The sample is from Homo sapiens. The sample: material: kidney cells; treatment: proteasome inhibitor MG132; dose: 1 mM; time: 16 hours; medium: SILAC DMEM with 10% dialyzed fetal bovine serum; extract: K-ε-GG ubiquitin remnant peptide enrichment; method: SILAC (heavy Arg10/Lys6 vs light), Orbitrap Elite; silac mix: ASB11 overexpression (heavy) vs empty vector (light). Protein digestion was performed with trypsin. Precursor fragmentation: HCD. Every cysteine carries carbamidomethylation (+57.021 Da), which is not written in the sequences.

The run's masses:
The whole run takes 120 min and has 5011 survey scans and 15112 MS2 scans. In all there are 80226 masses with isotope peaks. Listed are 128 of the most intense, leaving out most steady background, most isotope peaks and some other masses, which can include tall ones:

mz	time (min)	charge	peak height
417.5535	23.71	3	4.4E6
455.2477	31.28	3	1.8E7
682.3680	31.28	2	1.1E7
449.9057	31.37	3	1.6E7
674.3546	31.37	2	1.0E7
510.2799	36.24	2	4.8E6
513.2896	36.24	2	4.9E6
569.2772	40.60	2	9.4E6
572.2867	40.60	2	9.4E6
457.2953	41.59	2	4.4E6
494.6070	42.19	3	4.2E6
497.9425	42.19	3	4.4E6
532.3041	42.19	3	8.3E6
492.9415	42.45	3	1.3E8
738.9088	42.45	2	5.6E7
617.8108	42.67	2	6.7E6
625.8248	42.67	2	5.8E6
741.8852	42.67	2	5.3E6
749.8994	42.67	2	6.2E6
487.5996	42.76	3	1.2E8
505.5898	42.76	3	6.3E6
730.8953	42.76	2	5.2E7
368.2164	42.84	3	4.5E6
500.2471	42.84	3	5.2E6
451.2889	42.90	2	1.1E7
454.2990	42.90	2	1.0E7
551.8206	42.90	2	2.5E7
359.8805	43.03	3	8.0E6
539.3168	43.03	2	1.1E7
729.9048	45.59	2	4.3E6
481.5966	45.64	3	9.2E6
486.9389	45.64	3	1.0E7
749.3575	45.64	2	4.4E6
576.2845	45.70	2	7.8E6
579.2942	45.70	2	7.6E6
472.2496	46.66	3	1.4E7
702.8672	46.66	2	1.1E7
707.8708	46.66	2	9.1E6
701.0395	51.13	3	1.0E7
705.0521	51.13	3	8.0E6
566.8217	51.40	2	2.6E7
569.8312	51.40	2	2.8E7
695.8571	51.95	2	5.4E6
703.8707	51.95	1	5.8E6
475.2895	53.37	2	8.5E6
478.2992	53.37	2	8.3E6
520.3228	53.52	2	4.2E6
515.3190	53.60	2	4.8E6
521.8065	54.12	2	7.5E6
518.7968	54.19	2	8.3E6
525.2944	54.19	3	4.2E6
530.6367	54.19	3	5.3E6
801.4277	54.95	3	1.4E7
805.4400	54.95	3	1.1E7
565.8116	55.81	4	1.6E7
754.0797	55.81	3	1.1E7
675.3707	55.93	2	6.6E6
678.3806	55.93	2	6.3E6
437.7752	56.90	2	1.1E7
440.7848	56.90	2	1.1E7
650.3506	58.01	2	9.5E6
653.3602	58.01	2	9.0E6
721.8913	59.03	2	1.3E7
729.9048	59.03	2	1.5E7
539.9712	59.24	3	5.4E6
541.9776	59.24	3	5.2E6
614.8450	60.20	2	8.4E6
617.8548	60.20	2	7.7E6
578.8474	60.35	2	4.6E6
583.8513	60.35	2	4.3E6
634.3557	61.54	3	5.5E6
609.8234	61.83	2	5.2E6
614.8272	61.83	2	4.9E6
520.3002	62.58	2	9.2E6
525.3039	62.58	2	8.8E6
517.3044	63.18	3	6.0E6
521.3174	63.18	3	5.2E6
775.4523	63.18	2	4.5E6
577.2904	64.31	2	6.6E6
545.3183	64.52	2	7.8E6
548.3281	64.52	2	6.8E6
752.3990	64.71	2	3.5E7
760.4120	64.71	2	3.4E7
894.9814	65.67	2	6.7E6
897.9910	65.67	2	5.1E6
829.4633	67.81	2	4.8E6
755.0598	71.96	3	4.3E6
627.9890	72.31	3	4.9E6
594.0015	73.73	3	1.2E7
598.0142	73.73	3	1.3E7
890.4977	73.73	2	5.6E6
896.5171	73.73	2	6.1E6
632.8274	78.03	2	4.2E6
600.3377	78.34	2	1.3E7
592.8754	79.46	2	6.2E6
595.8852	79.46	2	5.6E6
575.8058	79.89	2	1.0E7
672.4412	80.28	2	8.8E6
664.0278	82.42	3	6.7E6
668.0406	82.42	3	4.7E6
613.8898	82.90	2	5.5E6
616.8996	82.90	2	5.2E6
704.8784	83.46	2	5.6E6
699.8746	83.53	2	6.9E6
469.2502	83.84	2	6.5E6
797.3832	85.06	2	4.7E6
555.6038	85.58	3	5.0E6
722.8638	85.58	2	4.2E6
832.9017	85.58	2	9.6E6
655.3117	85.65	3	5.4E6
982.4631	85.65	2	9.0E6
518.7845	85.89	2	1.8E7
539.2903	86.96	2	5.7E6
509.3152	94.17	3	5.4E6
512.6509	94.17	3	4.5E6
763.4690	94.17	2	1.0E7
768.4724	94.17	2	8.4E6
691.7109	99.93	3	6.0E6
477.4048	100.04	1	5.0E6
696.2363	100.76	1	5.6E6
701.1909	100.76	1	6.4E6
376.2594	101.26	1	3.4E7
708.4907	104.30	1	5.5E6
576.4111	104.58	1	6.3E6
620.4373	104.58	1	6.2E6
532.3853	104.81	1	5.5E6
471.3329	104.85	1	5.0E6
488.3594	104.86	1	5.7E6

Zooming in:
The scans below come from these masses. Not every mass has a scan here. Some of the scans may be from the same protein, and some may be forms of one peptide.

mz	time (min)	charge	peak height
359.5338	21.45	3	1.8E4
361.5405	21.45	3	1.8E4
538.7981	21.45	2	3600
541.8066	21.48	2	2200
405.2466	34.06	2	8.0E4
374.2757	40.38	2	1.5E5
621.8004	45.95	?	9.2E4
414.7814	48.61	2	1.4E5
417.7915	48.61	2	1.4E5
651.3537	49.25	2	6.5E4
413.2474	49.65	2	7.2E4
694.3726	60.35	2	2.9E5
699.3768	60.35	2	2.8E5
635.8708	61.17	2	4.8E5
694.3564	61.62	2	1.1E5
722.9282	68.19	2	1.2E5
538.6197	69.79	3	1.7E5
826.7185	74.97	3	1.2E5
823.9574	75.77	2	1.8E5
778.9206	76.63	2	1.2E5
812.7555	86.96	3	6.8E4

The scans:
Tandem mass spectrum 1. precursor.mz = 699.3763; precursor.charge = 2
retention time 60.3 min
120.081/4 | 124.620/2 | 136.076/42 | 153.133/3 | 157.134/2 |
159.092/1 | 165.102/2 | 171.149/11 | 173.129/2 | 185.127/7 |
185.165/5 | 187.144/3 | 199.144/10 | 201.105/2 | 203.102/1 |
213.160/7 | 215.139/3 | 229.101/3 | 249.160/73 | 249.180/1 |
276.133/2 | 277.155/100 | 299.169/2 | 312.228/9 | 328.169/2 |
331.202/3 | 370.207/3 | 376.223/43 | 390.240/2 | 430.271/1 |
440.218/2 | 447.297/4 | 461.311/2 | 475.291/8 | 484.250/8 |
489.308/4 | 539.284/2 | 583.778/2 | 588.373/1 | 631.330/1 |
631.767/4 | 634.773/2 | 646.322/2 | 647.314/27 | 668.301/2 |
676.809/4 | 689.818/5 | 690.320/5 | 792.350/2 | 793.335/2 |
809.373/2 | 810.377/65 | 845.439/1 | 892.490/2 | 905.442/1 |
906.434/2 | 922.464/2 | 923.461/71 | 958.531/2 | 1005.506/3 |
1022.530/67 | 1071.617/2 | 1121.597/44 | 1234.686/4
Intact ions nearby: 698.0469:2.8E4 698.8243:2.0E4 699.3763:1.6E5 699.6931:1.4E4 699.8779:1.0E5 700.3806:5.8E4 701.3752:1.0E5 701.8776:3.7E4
Match: YLVVLYYNANR[+10.0083] (secure)
From: Splicing factor 3B subunit 6 (SF3B6, Q9Y3B4)
What each peak is: y1 +R[+10.0083] (185.127); y2 +N (299.169); y3 +A (370.207); y4 +N (484.250); y5 +Y (647.314); y6 +Y (810.377); y7 +L (923.461); y8 +V (1022.530); y9 +V (1121.597); y10 +L (1234.686); b2 +YL (277.155); b3 +V (376.223); b4 +V (475.291); b5 +L (588.373); y7-NH3 (906.434); y8-NH3 (1005.506); a2 (249.160); a4 (447.297); internal VV-CO (171.149); internal LV-CO (185.165); internal VV (199.144); internal LV (213.160); internal LVV (312.228); internal LYY (440.218); internal VLYY (539.284); imm Y (136.076)

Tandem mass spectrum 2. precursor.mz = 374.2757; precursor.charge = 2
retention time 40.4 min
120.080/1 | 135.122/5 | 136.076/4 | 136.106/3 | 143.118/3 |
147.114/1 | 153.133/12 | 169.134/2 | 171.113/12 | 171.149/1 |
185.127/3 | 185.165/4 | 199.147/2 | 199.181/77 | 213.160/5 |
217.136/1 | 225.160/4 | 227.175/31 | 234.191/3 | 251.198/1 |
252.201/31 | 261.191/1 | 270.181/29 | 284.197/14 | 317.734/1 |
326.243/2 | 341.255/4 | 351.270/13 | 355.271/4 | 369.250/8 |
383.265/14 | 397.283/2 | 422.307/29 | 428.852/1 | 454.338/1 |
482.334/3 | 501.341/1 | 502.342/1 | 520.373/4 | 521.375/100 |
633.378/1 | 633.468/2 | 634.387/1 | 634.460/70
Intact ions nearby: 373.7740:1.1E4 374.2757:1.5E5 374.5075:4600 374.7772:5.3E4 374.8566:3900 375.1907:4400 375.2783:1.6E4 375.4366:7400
Match: ILVAVVK[+6.0201] (secure)
From: 26S proteasome non-ATPase regulatory subunit 12 (PSMD12, O00232)
What each peak is: y1 +K[+6.0201] (153.133); y2 +V (252.201); y3 +V (351.270); y4 +A (422.307); y5 +V (521.375); y5++ (261.191); y6 +L (634.460); y6++ (317.734); b2 +IL (227.175); b3 +V (326.243); b4 +A (397.283); y1-H2O (135.122); y1-NH3 (136.106); y2-H2O (234.191); a2 (199.181); internal VA-CO (143.118); internal VA (171.113); internal VV-CO (171.149); internal LV-CO (185.165); internal VV (199.147); internal LV (213.160); internal VAV (270.181); internal LVA (284.197); internal VAVV (369.250); internal LVAV (383.265)

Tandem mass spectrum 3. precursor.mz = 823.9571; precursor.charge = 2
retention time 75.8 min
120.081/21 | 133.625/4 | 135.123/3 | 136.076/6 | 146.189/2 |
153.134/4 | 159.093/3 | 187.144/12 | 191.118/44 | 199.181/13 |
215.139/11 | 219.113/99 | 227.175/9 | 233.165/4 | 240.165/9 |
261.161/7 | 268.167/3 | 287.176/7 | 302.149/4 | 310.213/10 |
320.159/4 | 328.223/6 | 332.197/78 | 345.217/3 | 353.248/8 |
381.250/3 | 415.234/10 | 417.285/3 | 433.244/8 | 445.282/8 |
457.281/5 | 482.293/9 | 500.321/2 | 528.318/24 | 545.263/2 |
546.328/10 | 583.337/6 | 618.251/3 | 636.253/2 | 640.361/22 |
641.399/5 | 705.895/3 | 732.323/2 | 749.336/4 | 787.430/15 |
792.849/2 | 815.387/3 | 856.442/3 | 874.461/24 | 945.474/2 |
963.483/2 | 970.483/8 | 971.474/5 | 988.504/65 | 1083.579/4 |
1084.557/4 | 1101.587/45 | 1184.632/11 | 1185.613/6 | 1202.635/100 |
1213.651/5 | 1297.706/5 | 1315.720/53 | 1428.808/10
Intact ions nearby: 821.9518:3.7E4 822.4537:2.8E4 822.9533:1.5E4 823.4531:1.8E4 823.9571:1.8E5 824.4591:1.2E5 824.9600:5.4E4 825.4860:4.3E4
Match: AFIITINSFGTELSK[+6.0201] (uncertain); AFIITLNSFGTELSK[+6.0201] (uncertain)
The sequence fits with Ile and with Leu.
From: V-type proton ATPase subunit d 1 (ATP6V0D1, P61421) (or a close relative)
What each peak is under the best match: y1 +K[+6.0201] (153.134); y2 +S (240.165); y3 +L (353.248); y4 +E (482.293); y5 +T (583.337); y6 +G (640.361); y7 +F (787.430); y8 +S (874.461); y9 +N (988.504); y10 +I (1101.587); y11 +T (1202.635); y12 +I (1315.720); y13 +I (1428.808); b2 +AF (219.113); b3 +I (332.197); b4 +I (445.282); b5 +T (546.328); y1-H2O (135.123); y8-H2O (856.442); y9-NH3 (971.474); y10-H2O (1083.579); y10-NH3 (1084.557); y11-H2O (1184.632); y11-NH3 (1185.613); y12-H2O (1297.706); y13-H2O++ (705.895); b5-H2O (528.318); b6-H2O (641.399); a2 (191.118); a4 (417.285); internal IT-CO (187.144); internal II-CO (199.181); internal IT (215.139); internal II (227.175); internal FI-CO (233.165); internal FI (261.161); internal IIT-H2O (310.213); internal IIT (328.223); imm F (120.081)

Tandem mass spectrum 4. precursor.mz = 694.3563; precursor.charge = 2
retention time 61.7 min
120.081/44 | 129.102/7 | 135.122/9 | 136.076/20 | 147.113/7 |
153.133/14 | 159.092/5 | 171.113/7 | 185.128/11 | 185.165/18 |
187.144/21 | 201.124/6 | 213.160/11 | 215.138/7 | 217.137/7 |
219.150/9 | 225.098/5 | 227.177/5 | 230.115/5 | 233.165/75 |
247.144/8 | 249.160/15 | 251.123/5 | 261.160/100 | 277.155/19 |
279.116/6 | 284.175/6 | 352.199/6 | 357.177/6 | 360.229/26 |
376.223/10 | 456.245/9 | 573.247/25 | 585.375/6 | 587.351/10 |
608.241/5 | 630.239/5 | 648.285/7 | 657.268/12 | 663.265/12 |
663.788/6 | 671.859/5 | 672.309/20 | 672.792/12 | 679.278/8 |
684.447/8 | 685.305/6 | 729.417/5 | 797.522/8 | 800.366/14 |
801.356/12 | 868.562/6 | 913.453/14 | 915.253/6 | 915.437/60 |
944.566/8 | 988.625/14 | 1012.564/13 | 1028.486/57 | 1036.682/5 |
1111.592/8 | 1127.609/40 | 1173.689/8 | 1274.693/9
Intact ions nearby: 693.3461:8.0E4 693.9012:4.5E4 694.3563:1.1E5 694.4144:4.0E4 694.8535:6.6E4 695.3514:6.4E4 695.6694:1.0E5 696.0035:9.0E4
Match: LFVINEVCEMK[+6.0201] (secure)
From: Ribosome biogenesis protein BRX1 homolog (BRIX1, Q8TDN6)
What each peak is: y1 +K[+6.0201] (153.133); y2 +M (284.175); y4 +CE (573.247); y5 +V (672.309); y6 +E (801.356); y8 +IN (1028.486); b2 +LF (261.160); b3 +V (360.229); b5 +IN (587.351); y1-H2O (135.122); a2 (233.165); internal VI-CO (185.165); internal VI (213.160); internal FV-CO (219.150); internal FV (247.144); internal INE (357.177); internal VINE (456.245); imm F (120.081)

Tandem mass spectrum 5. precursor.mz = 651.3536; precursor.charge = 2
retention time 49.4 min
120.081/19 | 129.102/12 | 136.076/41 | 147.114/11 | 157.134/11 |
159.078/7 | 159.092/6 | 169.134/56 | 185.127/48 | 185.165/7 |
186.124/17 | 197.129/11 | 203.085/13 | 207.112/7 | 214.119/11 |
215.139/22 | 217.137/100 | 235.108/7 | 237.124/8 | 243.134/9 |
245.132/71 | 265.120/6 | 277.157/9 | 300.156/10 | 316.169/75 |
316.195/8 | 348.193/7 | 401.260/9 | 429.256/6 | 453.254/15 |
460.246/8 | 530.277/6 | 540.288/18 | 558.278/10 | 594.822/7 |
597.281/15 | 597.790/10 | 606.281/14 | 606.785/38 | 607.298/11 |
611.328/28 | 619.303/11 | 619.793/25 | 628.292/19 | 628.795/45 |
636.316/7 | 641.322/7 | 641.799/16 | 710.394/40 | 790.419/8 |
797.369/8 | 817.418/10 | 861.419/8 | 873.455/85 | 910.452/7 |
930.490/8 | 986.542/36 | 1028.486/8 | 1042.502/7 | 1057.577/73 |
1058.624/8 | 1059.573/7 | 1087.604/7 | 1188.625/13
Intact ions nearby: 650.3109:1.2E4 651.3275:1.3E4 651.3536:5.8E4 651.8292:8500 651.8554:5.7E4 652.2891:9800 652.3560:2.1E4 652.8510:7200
Match: LMALYVASHYK[+6.0201] (secure)
From: RNA cytidine acetyltransferase (NAT10, Q9H0A0)
What each peak is: y2 +YK[+6.0201] (316.195); y3 +H (453.254); y4 +S (540.288); y5 +A (611.328); y6 +V (710.394); y7 +Y (873.455); y9 +AL (1057.577); y10 +M (1188.625); y10++ (594.822); b2 +LM (245.132); b3 +A (316.169); b4 +L (429.256); a2 (217.137); a4 (401.260); internal AL-CO (157.134); internal AS (159.078); internal AL (185.127); internal MA (203.085); internal LY (277.157); internal ALY (348.193); imm Y (136.076)

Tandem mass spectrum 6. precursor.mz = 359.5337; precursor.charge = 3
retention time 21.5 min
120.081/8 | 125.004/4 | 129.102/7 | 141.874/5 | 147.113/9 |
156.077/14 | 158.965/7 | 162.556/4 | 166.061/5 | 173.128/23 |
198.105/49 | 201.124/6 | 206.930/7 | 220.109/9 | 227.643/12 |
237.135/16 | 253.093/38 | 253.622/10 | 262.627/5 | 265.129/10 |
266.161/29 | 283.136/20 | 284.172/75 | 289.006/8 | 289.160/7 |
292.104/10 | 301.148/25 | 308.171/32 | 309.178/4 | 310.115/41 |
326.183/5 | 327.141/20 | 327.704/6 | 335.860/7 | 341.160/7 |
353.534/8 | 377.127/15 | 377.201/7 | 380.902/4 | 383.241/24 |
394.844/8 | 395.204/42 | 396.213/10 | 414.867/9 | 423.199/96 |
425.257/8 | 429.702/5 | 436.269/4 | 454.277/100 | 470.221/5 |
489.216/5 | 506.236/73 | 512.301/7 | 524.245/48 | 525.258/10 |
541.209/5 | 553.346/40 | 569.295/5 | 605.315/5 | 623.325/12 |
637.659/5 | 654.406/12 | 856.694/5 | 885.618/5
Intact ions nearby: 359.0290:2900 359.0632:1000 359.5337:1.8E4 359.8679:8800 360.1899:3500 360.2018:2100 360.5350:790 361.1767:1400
Match: HDGITVAVHK (secure)
From: Ragulator complex protein LAMTOR5 (LAMTOR5, O43504)
What each peak is: y1 +K (147.113); y2 +H (284.172); y3 +V (383.241); y4 +A (454.277); y4++ (227.643); y5 +V (553.346); y6++ +T (327.704); b2 +HD (253.093); b3 +G (310.115); b4 +I (423.199); b5 +T (524.245); b5++ (262.627); y1-H2O (129.102); y2-H2O (266.161); y4-H2O (436.269); b3-H2O (292.104); b5-H2O (506.236); b5-H2O++ (253.622); a4 (395.204); precursor-H2O+++ (353.534); internal TV-CO (173.128); internal TV (201.124); internal VH (237.135); internal AVH (308.171); internal AVH iso1 (309.178); a4 iso1 (396.213)

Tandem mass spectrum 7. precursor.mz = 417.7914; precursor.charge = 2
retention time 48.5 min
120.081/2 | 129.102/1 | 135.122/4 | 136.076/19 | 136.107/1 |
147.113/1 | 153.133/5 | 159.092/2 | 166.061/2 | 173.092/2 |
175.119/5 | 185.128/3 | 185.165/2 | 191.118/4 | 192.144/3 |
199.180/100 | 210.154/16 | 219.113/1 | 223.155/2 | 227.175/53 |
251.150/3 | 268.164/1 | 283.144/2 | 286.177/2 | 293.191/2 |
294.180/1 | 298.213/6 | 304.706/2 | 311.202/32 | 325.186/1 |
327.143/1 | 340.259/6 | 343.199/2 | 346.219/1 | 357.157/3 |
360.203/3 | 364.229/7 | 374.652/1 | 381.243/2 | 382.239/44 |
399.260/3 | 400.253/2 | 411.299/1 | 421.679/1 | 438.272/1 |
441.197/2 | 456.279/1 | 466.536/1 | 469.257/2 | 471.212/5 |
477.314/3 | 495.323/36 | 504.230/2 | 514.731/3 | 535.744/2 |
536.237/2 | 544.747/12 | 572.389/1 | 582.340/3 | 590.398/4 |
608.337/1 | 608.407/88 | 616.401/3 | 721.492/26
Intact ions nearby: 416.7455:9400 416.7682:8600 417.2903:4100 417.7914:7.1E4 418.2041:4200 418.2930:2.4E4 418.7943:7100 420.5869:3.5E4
Match: LLLIATGK[+6.0201] (secure)
From: Anillin (ANLN, Q9NQW6)
What each peak is: y1 +K[+6.0201] (153.133); y2 +G (210.154); y3 +T (311.202); y4 +A (382.239); y5 +I (495.323); y6 +L (608.407); y6++ (304.706); y7 +L (721.492); b2 +LL (227.175); b3 +L (340.259); y1-H2O (135.122); y1-NH3 (136.107); y2-H2O (192.144); y3-H2O (293.191); y4-H2O (364.229); y5-H2O (477.314); y6-H2O (590.398); a2 (199.180); internal AT (173.092); internal IA (185.128); internal IAT-H2O (268.164); internal IAT (286.177); internal LIA (298.213); internal IATG (343.199); internal LIAT (399.260); internal LLIA (411.299)

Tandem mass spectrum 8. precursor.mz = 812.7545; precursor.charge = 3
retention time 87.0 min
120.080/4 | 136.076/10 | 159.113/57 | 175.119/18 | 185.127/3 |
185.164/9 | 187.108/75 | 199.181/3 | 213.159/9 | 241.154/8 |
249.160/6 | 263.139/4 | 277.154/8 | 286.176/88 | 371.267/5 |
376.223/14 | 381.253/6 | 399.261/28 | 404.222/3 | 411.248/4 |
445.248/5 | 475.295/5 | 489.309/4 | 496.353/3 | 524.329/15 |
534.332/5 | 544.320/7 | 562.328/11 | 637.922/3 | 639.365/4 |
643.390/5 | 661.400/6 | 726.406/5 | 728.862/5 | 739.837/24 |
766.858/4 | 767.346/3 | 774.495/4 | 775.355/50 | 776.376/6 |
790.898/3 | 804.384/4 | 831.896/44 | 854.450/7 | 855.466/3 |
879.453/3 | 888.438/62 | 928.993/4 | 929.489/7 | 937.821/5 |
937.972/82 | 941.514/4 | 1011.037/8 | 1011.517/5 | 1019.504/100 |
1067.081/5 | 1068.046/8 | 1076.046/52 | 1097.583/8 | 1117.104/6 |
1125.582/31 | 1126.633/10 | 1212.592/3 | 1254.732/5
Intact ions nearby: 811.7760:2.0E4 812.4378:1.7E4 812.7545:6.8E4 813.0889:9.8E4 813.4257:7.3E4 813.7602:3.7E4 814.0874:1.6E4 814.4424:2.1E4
Match: SVVLYVILAPFDNEQSDLVHR, carrying a sodium ion in place of a proton (+21.982 Da) at an undetermined site (probable)
From: 26S proteasome non-ATPase regulatory subunit 12 (PSMD12, O00232)
What each peak is: y1 +R (175.119); y3 +VH (411.248); y4 +L (524.329); y5 +D (639.365); y7 +QS (854.450); y12++ (739.837); y13++ +A (775.355); y14++ +L (831.896); y15++ +I (888.438); y16++ +V (937.972); y17++ +Y (1019.504); y18++ +L (1076.046); y19++ +V (1125.582); b2 +SV (187.108); b3 +V (286.176); b4 +L (399.261); b5 +Y (562.328); b6 +V (661.400); b4-H2O (381.253); b5-H2O (544.320); a2 (159.113); a4 (371.267); a5 (534.332); internal LA (185.127); internal VL-CO (185.164); internal VL (213.159); internal LY-CO (249.160); internal YV (263.139); internal LY (277.154); internal VLY (376.223); internal VVLY (475.295); internal LYVI (489.309); imm F (120.080); imm Y (136.076); y7 iso1 (855.466)

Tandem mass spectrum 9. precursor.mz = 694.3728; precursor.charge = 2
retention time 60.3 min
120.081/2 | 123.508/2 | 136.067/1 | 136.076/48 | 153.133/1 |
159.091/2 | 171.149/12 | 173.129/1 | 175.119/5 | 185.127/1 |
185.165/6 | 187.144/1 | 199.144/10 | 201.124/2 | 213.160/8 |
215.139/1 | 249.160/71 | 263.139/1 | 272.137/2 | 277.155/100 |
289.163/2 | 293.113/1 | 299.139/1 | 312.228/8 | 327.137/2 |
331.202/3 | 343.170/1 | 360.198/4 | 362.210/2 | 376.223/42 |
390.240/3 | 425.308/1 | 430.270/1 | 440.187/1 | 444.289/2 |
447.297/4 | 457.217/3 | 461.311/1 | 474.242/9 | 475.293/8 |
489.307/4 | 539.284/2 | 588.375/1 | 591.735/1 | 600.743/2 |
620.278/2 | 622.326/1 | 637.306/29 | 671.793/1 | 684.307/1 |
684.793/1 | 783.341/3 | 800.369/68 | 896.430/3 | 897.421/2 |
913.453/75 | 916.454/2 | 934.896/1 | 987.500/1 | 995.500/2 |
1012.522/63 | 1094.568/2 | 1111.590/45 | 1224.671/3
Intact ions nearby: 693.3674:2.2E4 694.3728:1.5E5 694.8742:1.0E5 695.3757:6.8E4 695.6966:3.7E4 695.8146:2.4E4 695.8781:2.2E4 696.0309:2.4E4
Compared with scan 1, the neutral mass is about 10.01 Da lighter. Shared peaks include that scan's b2, b3, b4 and b5. Shifted by that mass: that scan's y1 to 175.119, y2 to 289.163, y3 to 360.198, y4 to 474.242, y5 to 637.306.
Match: YLVVLYYNANR (secure)
From: Splicing factor 3B subunit 6 (SF3B6, Q9Y3B4)
What each peak is: y1 +R (175.119); y2 +N (289.163); y3 +A (360.198); y4 +N (474.242); y5 +Y (637.306); y6 +Y (800.369); y7 +L (913.453); y8 +V (1012.522); y9 +V (1111.590); y10 +L (1224.671); b2 +YL (277.155); b3 +V (376.223); b4 +V (475.293); b5 +L (588.375); y2-NH3 (272.137); y3-NH3 (343.170); y5-NH3 (620.278); y6-NH3 (783.341); y7-NH3 (896.430); y8-NH3 (995.500); y9-NH3 (1094.568); a2 (249.160); a4 (447.297); internal VV-CO (171.149); internal LV-CO (185.165); internal VV (199.144); internal LV (213.160); internal YY-CO (299.139); internal LVV (312.228); internal YY (327.137); internal LVVL (425.308); internal VLYY (539.284); imm Y (136.076); y7-NH3 iso1 (897.421)

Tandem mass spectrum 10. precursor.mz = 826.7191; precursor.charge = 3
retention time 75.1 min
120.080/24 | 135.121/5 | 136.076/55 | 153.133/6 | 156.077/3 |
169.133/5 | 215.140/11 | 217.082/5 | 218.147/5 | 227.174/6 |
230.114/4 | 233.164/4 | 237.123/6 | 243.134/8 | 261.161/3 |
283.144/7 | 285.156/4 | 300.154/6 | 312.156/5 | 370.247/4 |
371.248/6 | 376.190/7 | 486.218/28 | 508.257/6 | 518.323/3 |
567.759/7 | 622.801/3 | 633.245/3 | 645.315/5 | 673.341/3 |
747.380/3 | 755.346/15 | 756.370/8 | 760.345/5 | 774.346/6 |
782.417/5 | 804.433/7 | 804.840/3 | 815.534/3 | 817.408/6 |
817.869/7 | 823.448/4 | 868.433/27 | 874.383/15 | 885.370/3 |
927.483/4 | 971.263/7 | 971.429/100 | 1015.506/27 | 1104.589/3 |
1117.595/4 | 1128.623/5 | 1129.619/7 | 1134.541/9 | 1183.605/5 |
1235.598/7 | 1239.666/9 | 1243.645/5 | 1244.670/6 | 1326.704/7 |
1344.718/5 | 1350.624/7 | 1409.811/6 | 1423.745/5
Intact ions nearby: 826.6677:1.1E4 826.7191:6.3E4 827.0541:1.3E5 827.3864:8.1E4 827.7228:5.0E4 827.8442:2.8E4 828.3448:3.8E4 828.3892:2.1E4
Match: DNFHGLAIFLDTYPNDETTER[+10.0083] (secure)
From: Vesicular integral-membrane protein VIP36 (LMAN2, Q12907)
What each peak is: y5 (645.315); y6 +D (760.345); y7 +N (874.383); y8 +P (971.429); y8++ (486.218); y9 +Y (1134.541); y9++ (567.759); y10 +T (1235.598); y11 +D (1350.624); b7 (755.346); b8 +I (868.433); b9 +F (1015.506); b9++ (508.257); b10 +L (1128.623); b11 +D (1243.645); b12 +T (1344.718); b12-H2O (1326.704); internal DT (217.082); internal IF-CO (233.164); internal IF (261.161); internal FLD (376.190); imm F (120.080); imm Y (136.076); b10 iso1 (1129.619)

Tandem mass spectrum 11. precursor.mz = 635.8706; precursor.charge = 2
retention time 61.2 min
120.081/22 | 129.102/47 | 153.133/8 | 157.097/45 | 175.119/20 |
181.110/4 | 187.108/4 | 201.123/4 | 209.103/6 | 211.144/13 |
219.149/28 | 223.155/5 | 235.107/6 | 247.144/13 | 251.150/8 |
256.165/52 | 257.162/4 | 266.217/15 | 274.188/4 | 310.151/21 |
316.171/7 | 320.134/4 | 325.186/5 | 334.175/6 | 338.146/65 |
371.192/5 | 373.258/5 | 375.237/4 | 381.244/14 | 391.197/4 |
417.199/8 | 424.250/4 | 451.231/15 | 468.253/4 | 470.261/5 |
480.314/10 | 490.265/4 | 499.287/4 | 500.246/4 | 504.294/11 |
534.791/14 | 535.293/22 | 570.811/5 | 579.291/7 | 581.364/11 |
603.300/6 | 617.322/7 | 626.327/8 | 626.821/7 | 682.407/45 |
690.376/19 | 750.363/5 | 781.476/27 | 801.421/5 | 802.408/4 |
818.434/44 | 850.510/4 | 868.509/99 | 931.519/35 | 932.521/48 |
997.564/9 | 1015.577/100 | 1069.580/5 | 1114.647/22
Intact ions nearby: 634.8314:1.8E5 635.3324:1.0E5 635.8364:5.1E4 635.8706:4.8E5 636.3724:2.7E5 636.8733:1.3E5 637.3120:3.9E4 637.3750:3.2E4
Match: GVVFSVTTVDLK[+6.0201] (secure)
From: Chloride intracellular channel protein 4 (CLIC4, Q9Y696)
What each peak is: y1 +K[+6.0201] (153.133); y2 +L (266.217); y3 +D (381.244); y4 +V (480.314); y5 +T (581.364); y6 +T (682.407); y7 +V (781.476); y8 +S (868.509); y9 +F (1015.577); y10 +V (1114.647); b2 +GV (157.097); b3 +V (256.165); b5 +FS (490.265); b7 +VT (690.376); y9-H2O (997.564); y9-H2O++ (499.287); a2 (129.102); internal SV (187.108); internal VT (201.123); internal VF-CO (219.149); internal FS (235.107); internal VF (247.144); internal VFS-H2O (316.171); internal VFS (334.175); internal TTVD (417.199); imm F (120.081)

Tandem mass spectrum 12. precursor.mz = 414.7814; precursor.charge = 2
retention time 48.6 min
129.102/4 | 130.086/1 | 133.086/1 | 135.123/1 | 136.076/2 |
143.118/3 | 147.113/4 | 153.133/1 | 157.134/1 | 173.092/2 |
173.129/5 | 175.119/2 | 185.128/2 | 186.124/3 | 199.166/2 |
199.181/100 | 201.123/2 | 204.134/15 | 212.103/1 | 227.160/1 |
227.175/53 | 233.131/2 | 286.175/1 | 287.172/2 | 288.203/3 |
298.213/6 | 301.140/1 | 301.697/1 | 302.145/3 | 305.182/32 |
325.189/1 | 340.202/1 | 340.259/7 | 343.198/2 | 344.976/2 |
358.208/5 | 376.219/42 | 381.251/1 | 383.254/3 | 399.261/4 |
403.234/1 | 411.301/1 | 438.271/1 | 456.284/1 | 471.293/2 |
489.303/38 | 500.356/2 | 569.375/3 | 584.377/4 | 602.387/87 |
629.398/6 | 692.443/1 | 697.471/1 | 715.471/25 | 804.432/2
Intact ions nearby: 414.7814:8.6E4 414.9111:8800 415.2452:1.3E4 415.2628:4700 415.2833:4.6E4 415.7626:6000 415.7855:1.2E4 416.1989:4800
Relative to scan 7, the neutral mass is about 6.02 Da lighter. The peaks in common include scan 7's b2 and b3. Shifted by that mass: that scan's y1 to 147.113, y2 to 204.134, y3 to 305.182, y4 to 376.219, y5 to 489.303.
Match: LLLIATGK (secure)
From: Anillin (ANLN, Q9NQW6)
What each peak is: y1 +K (147.113); y2 +G (204.134); y3 +T (305.182); y4 +A (376.219); y5 +I (489.303); y6 +L (602.387); y6++ (301.697); y7 +L (715.471); b2 +LL (227.175); b3 +L (340.259); y1-H2O (129.102); y1-NH3 (130.086); y2-H2O (186.124); y3-H2O (287.172); y4-H2O (358.208); y5-H2O (471.293); y6-H2O (584.377); a2 (199.181); internal IA-CO (157.134); internal AT (173.092); internal IA (185.128); internal IAT (286.175); internal LIA (298.213); internal IATG (343.198); internal LIAT (399.261); internal LLIA (411.301)

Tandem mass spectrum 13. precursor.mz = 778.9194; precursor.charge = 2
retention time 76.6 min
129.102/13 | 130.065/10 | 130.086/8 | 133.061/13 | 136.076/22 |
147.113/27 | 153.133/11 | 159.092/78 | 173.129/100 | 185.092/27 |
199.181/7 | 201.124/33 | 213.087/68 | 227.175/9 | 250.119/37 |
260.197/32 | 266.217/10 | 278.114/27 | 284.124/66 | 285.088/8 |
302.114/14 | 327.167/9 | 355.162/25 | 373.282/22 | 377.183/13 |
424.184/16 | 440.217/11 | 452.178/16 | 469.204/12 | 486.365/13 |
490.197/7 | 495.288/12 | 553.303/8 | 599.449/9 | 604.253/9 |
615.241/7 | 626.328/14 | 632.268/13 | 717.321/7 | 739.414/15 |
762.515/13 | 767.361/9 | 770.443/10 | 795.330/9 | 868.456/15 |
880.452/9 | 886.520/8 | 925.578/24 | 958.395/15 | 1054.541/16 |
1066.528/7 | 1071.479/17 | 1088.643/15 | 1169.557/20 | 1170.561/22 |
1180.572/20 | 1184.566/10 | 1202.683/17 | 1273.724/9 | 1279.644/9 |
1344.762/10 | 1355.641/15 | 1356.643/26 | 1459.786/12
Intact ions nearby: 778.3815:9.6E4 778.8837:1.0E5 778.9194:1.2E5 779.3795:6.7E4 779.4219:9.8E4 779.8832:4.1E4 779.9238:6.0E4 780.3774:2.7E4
Match: PDAANYYYLIILK (secure)
From: Anillin (ANLN, Q9NQW6)
What each peak is: y1 +K (147.113); y2 +L (260.197); y3 +I (373.282); y4 +I (486.365); y5 +L (599.449); y6 +Y (762.515); y7 +Y (925.578); y8 +Y (1088.643); y9 +N (1202.683); y10 +A (1273.724); y11 +A (1344.762); y12 +D (1459.786); b2 +PD (213.087); b3 +A (284.124); b4 +A (355.162); b5 +N (469.204); b6 +Y (632.268); b7 +Y (795.330); b8 +Y (958.395); b9 +L (1071.479); b10 +I (1184.566); y1-H2O (129.102); y1-NH3 (130.086); b5-NH3 (452.178); b6-NH3 (615.241); b11-H2O (1279.644); a2 (185.092); a4 (327.167); internal LI-CO (199.181); internal LI (227.175); internal NY-CO (250.119); internal NY (278.114); internal YYL (440.217); internal YYY (490.197); internal YYLI (553.303); imm Y (136.076)

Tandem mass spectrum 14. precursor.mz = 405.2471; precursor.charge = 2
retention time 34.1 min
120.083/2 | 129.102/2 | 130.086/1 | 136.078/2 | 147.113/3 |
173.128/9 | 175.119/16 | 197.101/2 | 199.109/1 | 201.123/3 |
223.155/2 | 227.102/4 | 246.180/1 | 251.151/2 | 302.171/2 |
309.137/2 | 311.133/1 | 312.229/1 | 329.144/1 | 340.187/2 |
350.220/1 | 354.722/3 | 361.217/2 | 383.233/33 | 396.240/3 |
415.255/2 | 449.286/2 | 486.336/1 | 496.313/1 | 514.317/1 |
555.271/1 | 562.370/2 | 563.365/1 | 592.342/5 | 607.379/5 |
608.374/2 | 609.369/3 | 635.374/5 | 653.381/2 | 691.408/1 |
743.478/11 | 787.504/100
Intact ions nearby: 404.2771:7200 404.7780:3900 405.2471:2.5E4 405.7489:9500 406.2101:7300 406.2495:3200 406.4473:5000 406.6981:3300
Match: no confident match

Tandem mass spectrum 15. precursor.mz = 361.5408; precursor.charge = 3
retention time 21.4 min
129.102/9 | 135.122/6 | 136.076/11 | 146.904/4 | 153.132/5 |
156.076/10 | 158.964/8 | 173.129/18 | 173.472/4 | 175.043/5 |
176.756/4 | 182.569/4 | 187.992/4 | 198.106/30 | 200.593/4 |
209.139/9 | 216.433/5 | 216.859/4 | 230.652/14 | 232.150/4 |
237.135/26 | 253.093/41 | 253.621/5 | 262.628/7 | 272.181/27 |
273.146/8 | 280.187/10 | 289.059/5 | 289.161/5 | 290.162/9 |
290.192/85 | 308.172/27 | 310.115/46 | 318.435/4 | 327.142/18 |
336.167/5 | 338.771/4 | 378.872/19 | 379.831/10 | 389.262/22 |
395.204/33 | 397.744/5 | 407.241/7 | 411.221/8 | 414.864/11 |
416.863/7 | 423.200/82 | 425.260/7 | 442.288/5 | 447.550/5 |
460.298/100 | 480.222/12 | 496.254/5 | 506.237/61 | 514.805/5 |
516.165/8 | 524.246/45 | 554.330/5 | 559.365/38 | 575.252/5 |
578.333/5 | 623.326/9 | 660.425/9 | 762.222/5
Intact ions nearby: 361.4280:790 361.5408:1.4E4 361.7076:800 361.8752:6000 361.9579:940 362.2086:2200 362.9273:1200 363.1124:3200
Relative to scan 6, the neutral mass is about 6.02 Da heavier. Recurring here: scan 6's b2, b3, b4, b5 and b5++. Moved by the same mass, divided by the ion's charge: scan 6's y1 to 153.132, y2 to 290.192, y3 to 389.262, y4 to 460.298, y4++ to 230.652.
Match: HDGITVAVHK[+6.0201] (secure)
From: Ragulator complex protein LAMTOR5 (LAMTOR5, O43504)
What each peak is: y1 +K[+6.0201] (153.132); y2 +H (290.192); y3 +V (389.262); y4 +A (460.298); y4++ (230.652); y5 +V (559.365); y5++ (280.187); b2 +HD (253.093); b3 +G (310.115); b4 +I (423.200); b5 +T (524.246); b5++ (262.628); y1-H2O (135.122); y2-H2O (272.181); y4-H2O (442.288); b5-H2O (506.237); b5-H2O++ (253.621); a4 (395.204); a5 (496.254); internal VH-CO (209.139); internal VH (237.135); internal AVH (308.172); internal VAVH (407.241)

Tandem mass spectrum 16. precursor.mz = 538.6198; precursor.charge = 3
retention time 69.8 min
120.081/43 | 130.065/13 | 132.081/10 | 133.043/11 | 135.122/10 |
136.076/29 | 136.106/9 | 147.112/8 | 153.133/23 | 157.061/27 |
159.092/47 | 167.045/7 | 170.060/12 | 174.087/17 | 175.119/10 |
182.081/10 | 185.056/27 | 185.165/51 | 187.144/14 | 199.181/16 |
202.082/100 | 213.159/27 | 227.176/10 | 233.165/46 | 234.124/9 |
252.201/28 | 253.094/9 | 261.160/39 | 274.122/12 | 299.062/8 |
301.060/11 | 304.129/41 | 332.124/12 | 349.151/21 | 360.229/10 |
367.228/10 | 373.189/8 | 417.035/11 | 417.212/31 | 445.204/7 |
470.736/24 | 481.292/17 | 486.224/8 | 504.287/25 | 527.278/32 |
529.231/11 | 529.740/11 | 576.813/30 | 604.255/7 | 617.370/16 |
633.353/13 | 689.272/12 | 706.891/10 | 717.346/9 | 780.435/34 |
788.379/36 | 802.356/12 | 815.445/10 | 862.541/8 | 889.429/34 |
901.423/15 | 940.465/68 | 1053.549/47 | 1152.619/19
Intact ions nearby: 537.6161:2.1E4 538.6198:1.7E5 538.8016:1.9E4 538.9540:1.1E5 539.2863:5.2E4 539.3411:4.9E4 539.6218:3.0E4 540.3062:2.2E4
Match: SNFLVLCYLHDVK[+6.0201] (secure)
From: Prolyl endopeptidase (PREP, P48147)
What each peak is: y1 +K[+6.0201] (153.133); y2 +V (252.201); y3 +D (367.228); y4 +H (504.287); y5 +L (617.370); y6 +Y (780.435); y7 +C (940.465); y7++ (470.736); y8 +L (1053.549); y8++ (527.278); y9 +V (1152.619); y9++ (576.813); y10++ +L (633.353); y11++ +F (706.891); b2 +SN (202.082); b3 +F (349.151); y1-H2O (135.122); y1-NH3 (136.106); b2-NH3 (185.056); b3-NH3 (332.124); b4-NH3 (445.204); a2 (174.087); internal LV-CO (185.165); internal LV (213.159); internal FL-CO (233.165); internal HD (253.094); internal FL (261.160); internal LC (274.122); internal FLV (360.229); internal VLC (373.189); imm F (120.081); imm C(cam) (133.043); imm Y (136.076)

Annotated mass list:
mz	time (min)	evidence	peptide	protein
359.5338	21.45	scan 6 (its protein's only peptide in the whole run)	HDGITVAVHK	LAMTOR5 (rests on one peptide)
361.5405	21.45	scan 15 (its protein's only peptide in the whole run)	HDGITVAVHK[+6.0201]	LAMTOR5 (rests on one peptide)
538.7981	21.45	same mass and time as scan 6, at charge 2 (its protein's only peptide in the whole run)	HDGITVAVHK	LAMTOR5 (rests on one peptide)
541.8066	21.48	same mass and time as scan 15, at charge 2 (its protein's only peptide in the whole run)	HDGITVAVHK[+6.0201]	LAMTOR5 (rests on one peptide)
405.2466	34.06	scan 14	unassigned	-
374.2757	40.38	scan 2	ILVAVVK[+6.0201]	PSMD12
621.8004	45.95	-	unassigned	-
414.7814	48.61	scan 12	LLLIATGK	ANLN
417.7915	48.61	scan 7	LLLIATGK[+6.0201]	ANLN
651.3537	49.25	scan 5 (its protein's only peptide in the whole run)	LMALYVASHYK[+6.0201]	NAT10 (rests on one peptide)
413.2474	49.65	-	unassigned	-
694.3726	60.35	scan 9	YLVVLYYNANR	SF3B6
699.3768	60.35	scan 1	YLVVLYYNANR[+10.0083]	SF3B6
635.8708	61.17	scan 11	GVVFSVTTVDLK[+6.0201]	CLIC4
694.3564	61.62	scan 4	LFVINEVCEMK[+6.0201]	BRIX1
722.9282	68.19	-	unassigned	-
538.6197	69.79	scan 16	SNFLVLCYLHDVK[+6.0201]	PREP
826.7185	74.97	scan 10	DNFHGLAIFLDTYPNDETTER[+10.0083]	LMAN2
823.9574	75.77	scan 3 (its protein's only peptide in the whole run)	AFIITINSFGTELSK[+6.0201] (I or L uncertain)	ATP6V0D1 (or a close relative) (rests on one peptide)
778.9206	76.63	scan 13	PDAANYYYLIILK	ANLN
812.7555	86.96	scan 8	SVVLYVILAPFDNEQSDLVHR + a sodium ion in place of a proton (+21.982 Da) (site open)	PSMD12

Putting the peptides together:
- Scans 2 and 8: 2 peptides of 26S proteasome non-ATPase regulatory subunit 12 (PSMD12, O00232). These scans cover residues 66-72 and 269-289 of its 456 residues.
- Scans 7, 12 and 13: 2 peptides of Anillin (ANLN, Q9NQW6). These scans cover residues 762-769 and 825-837 of its 1124 residues.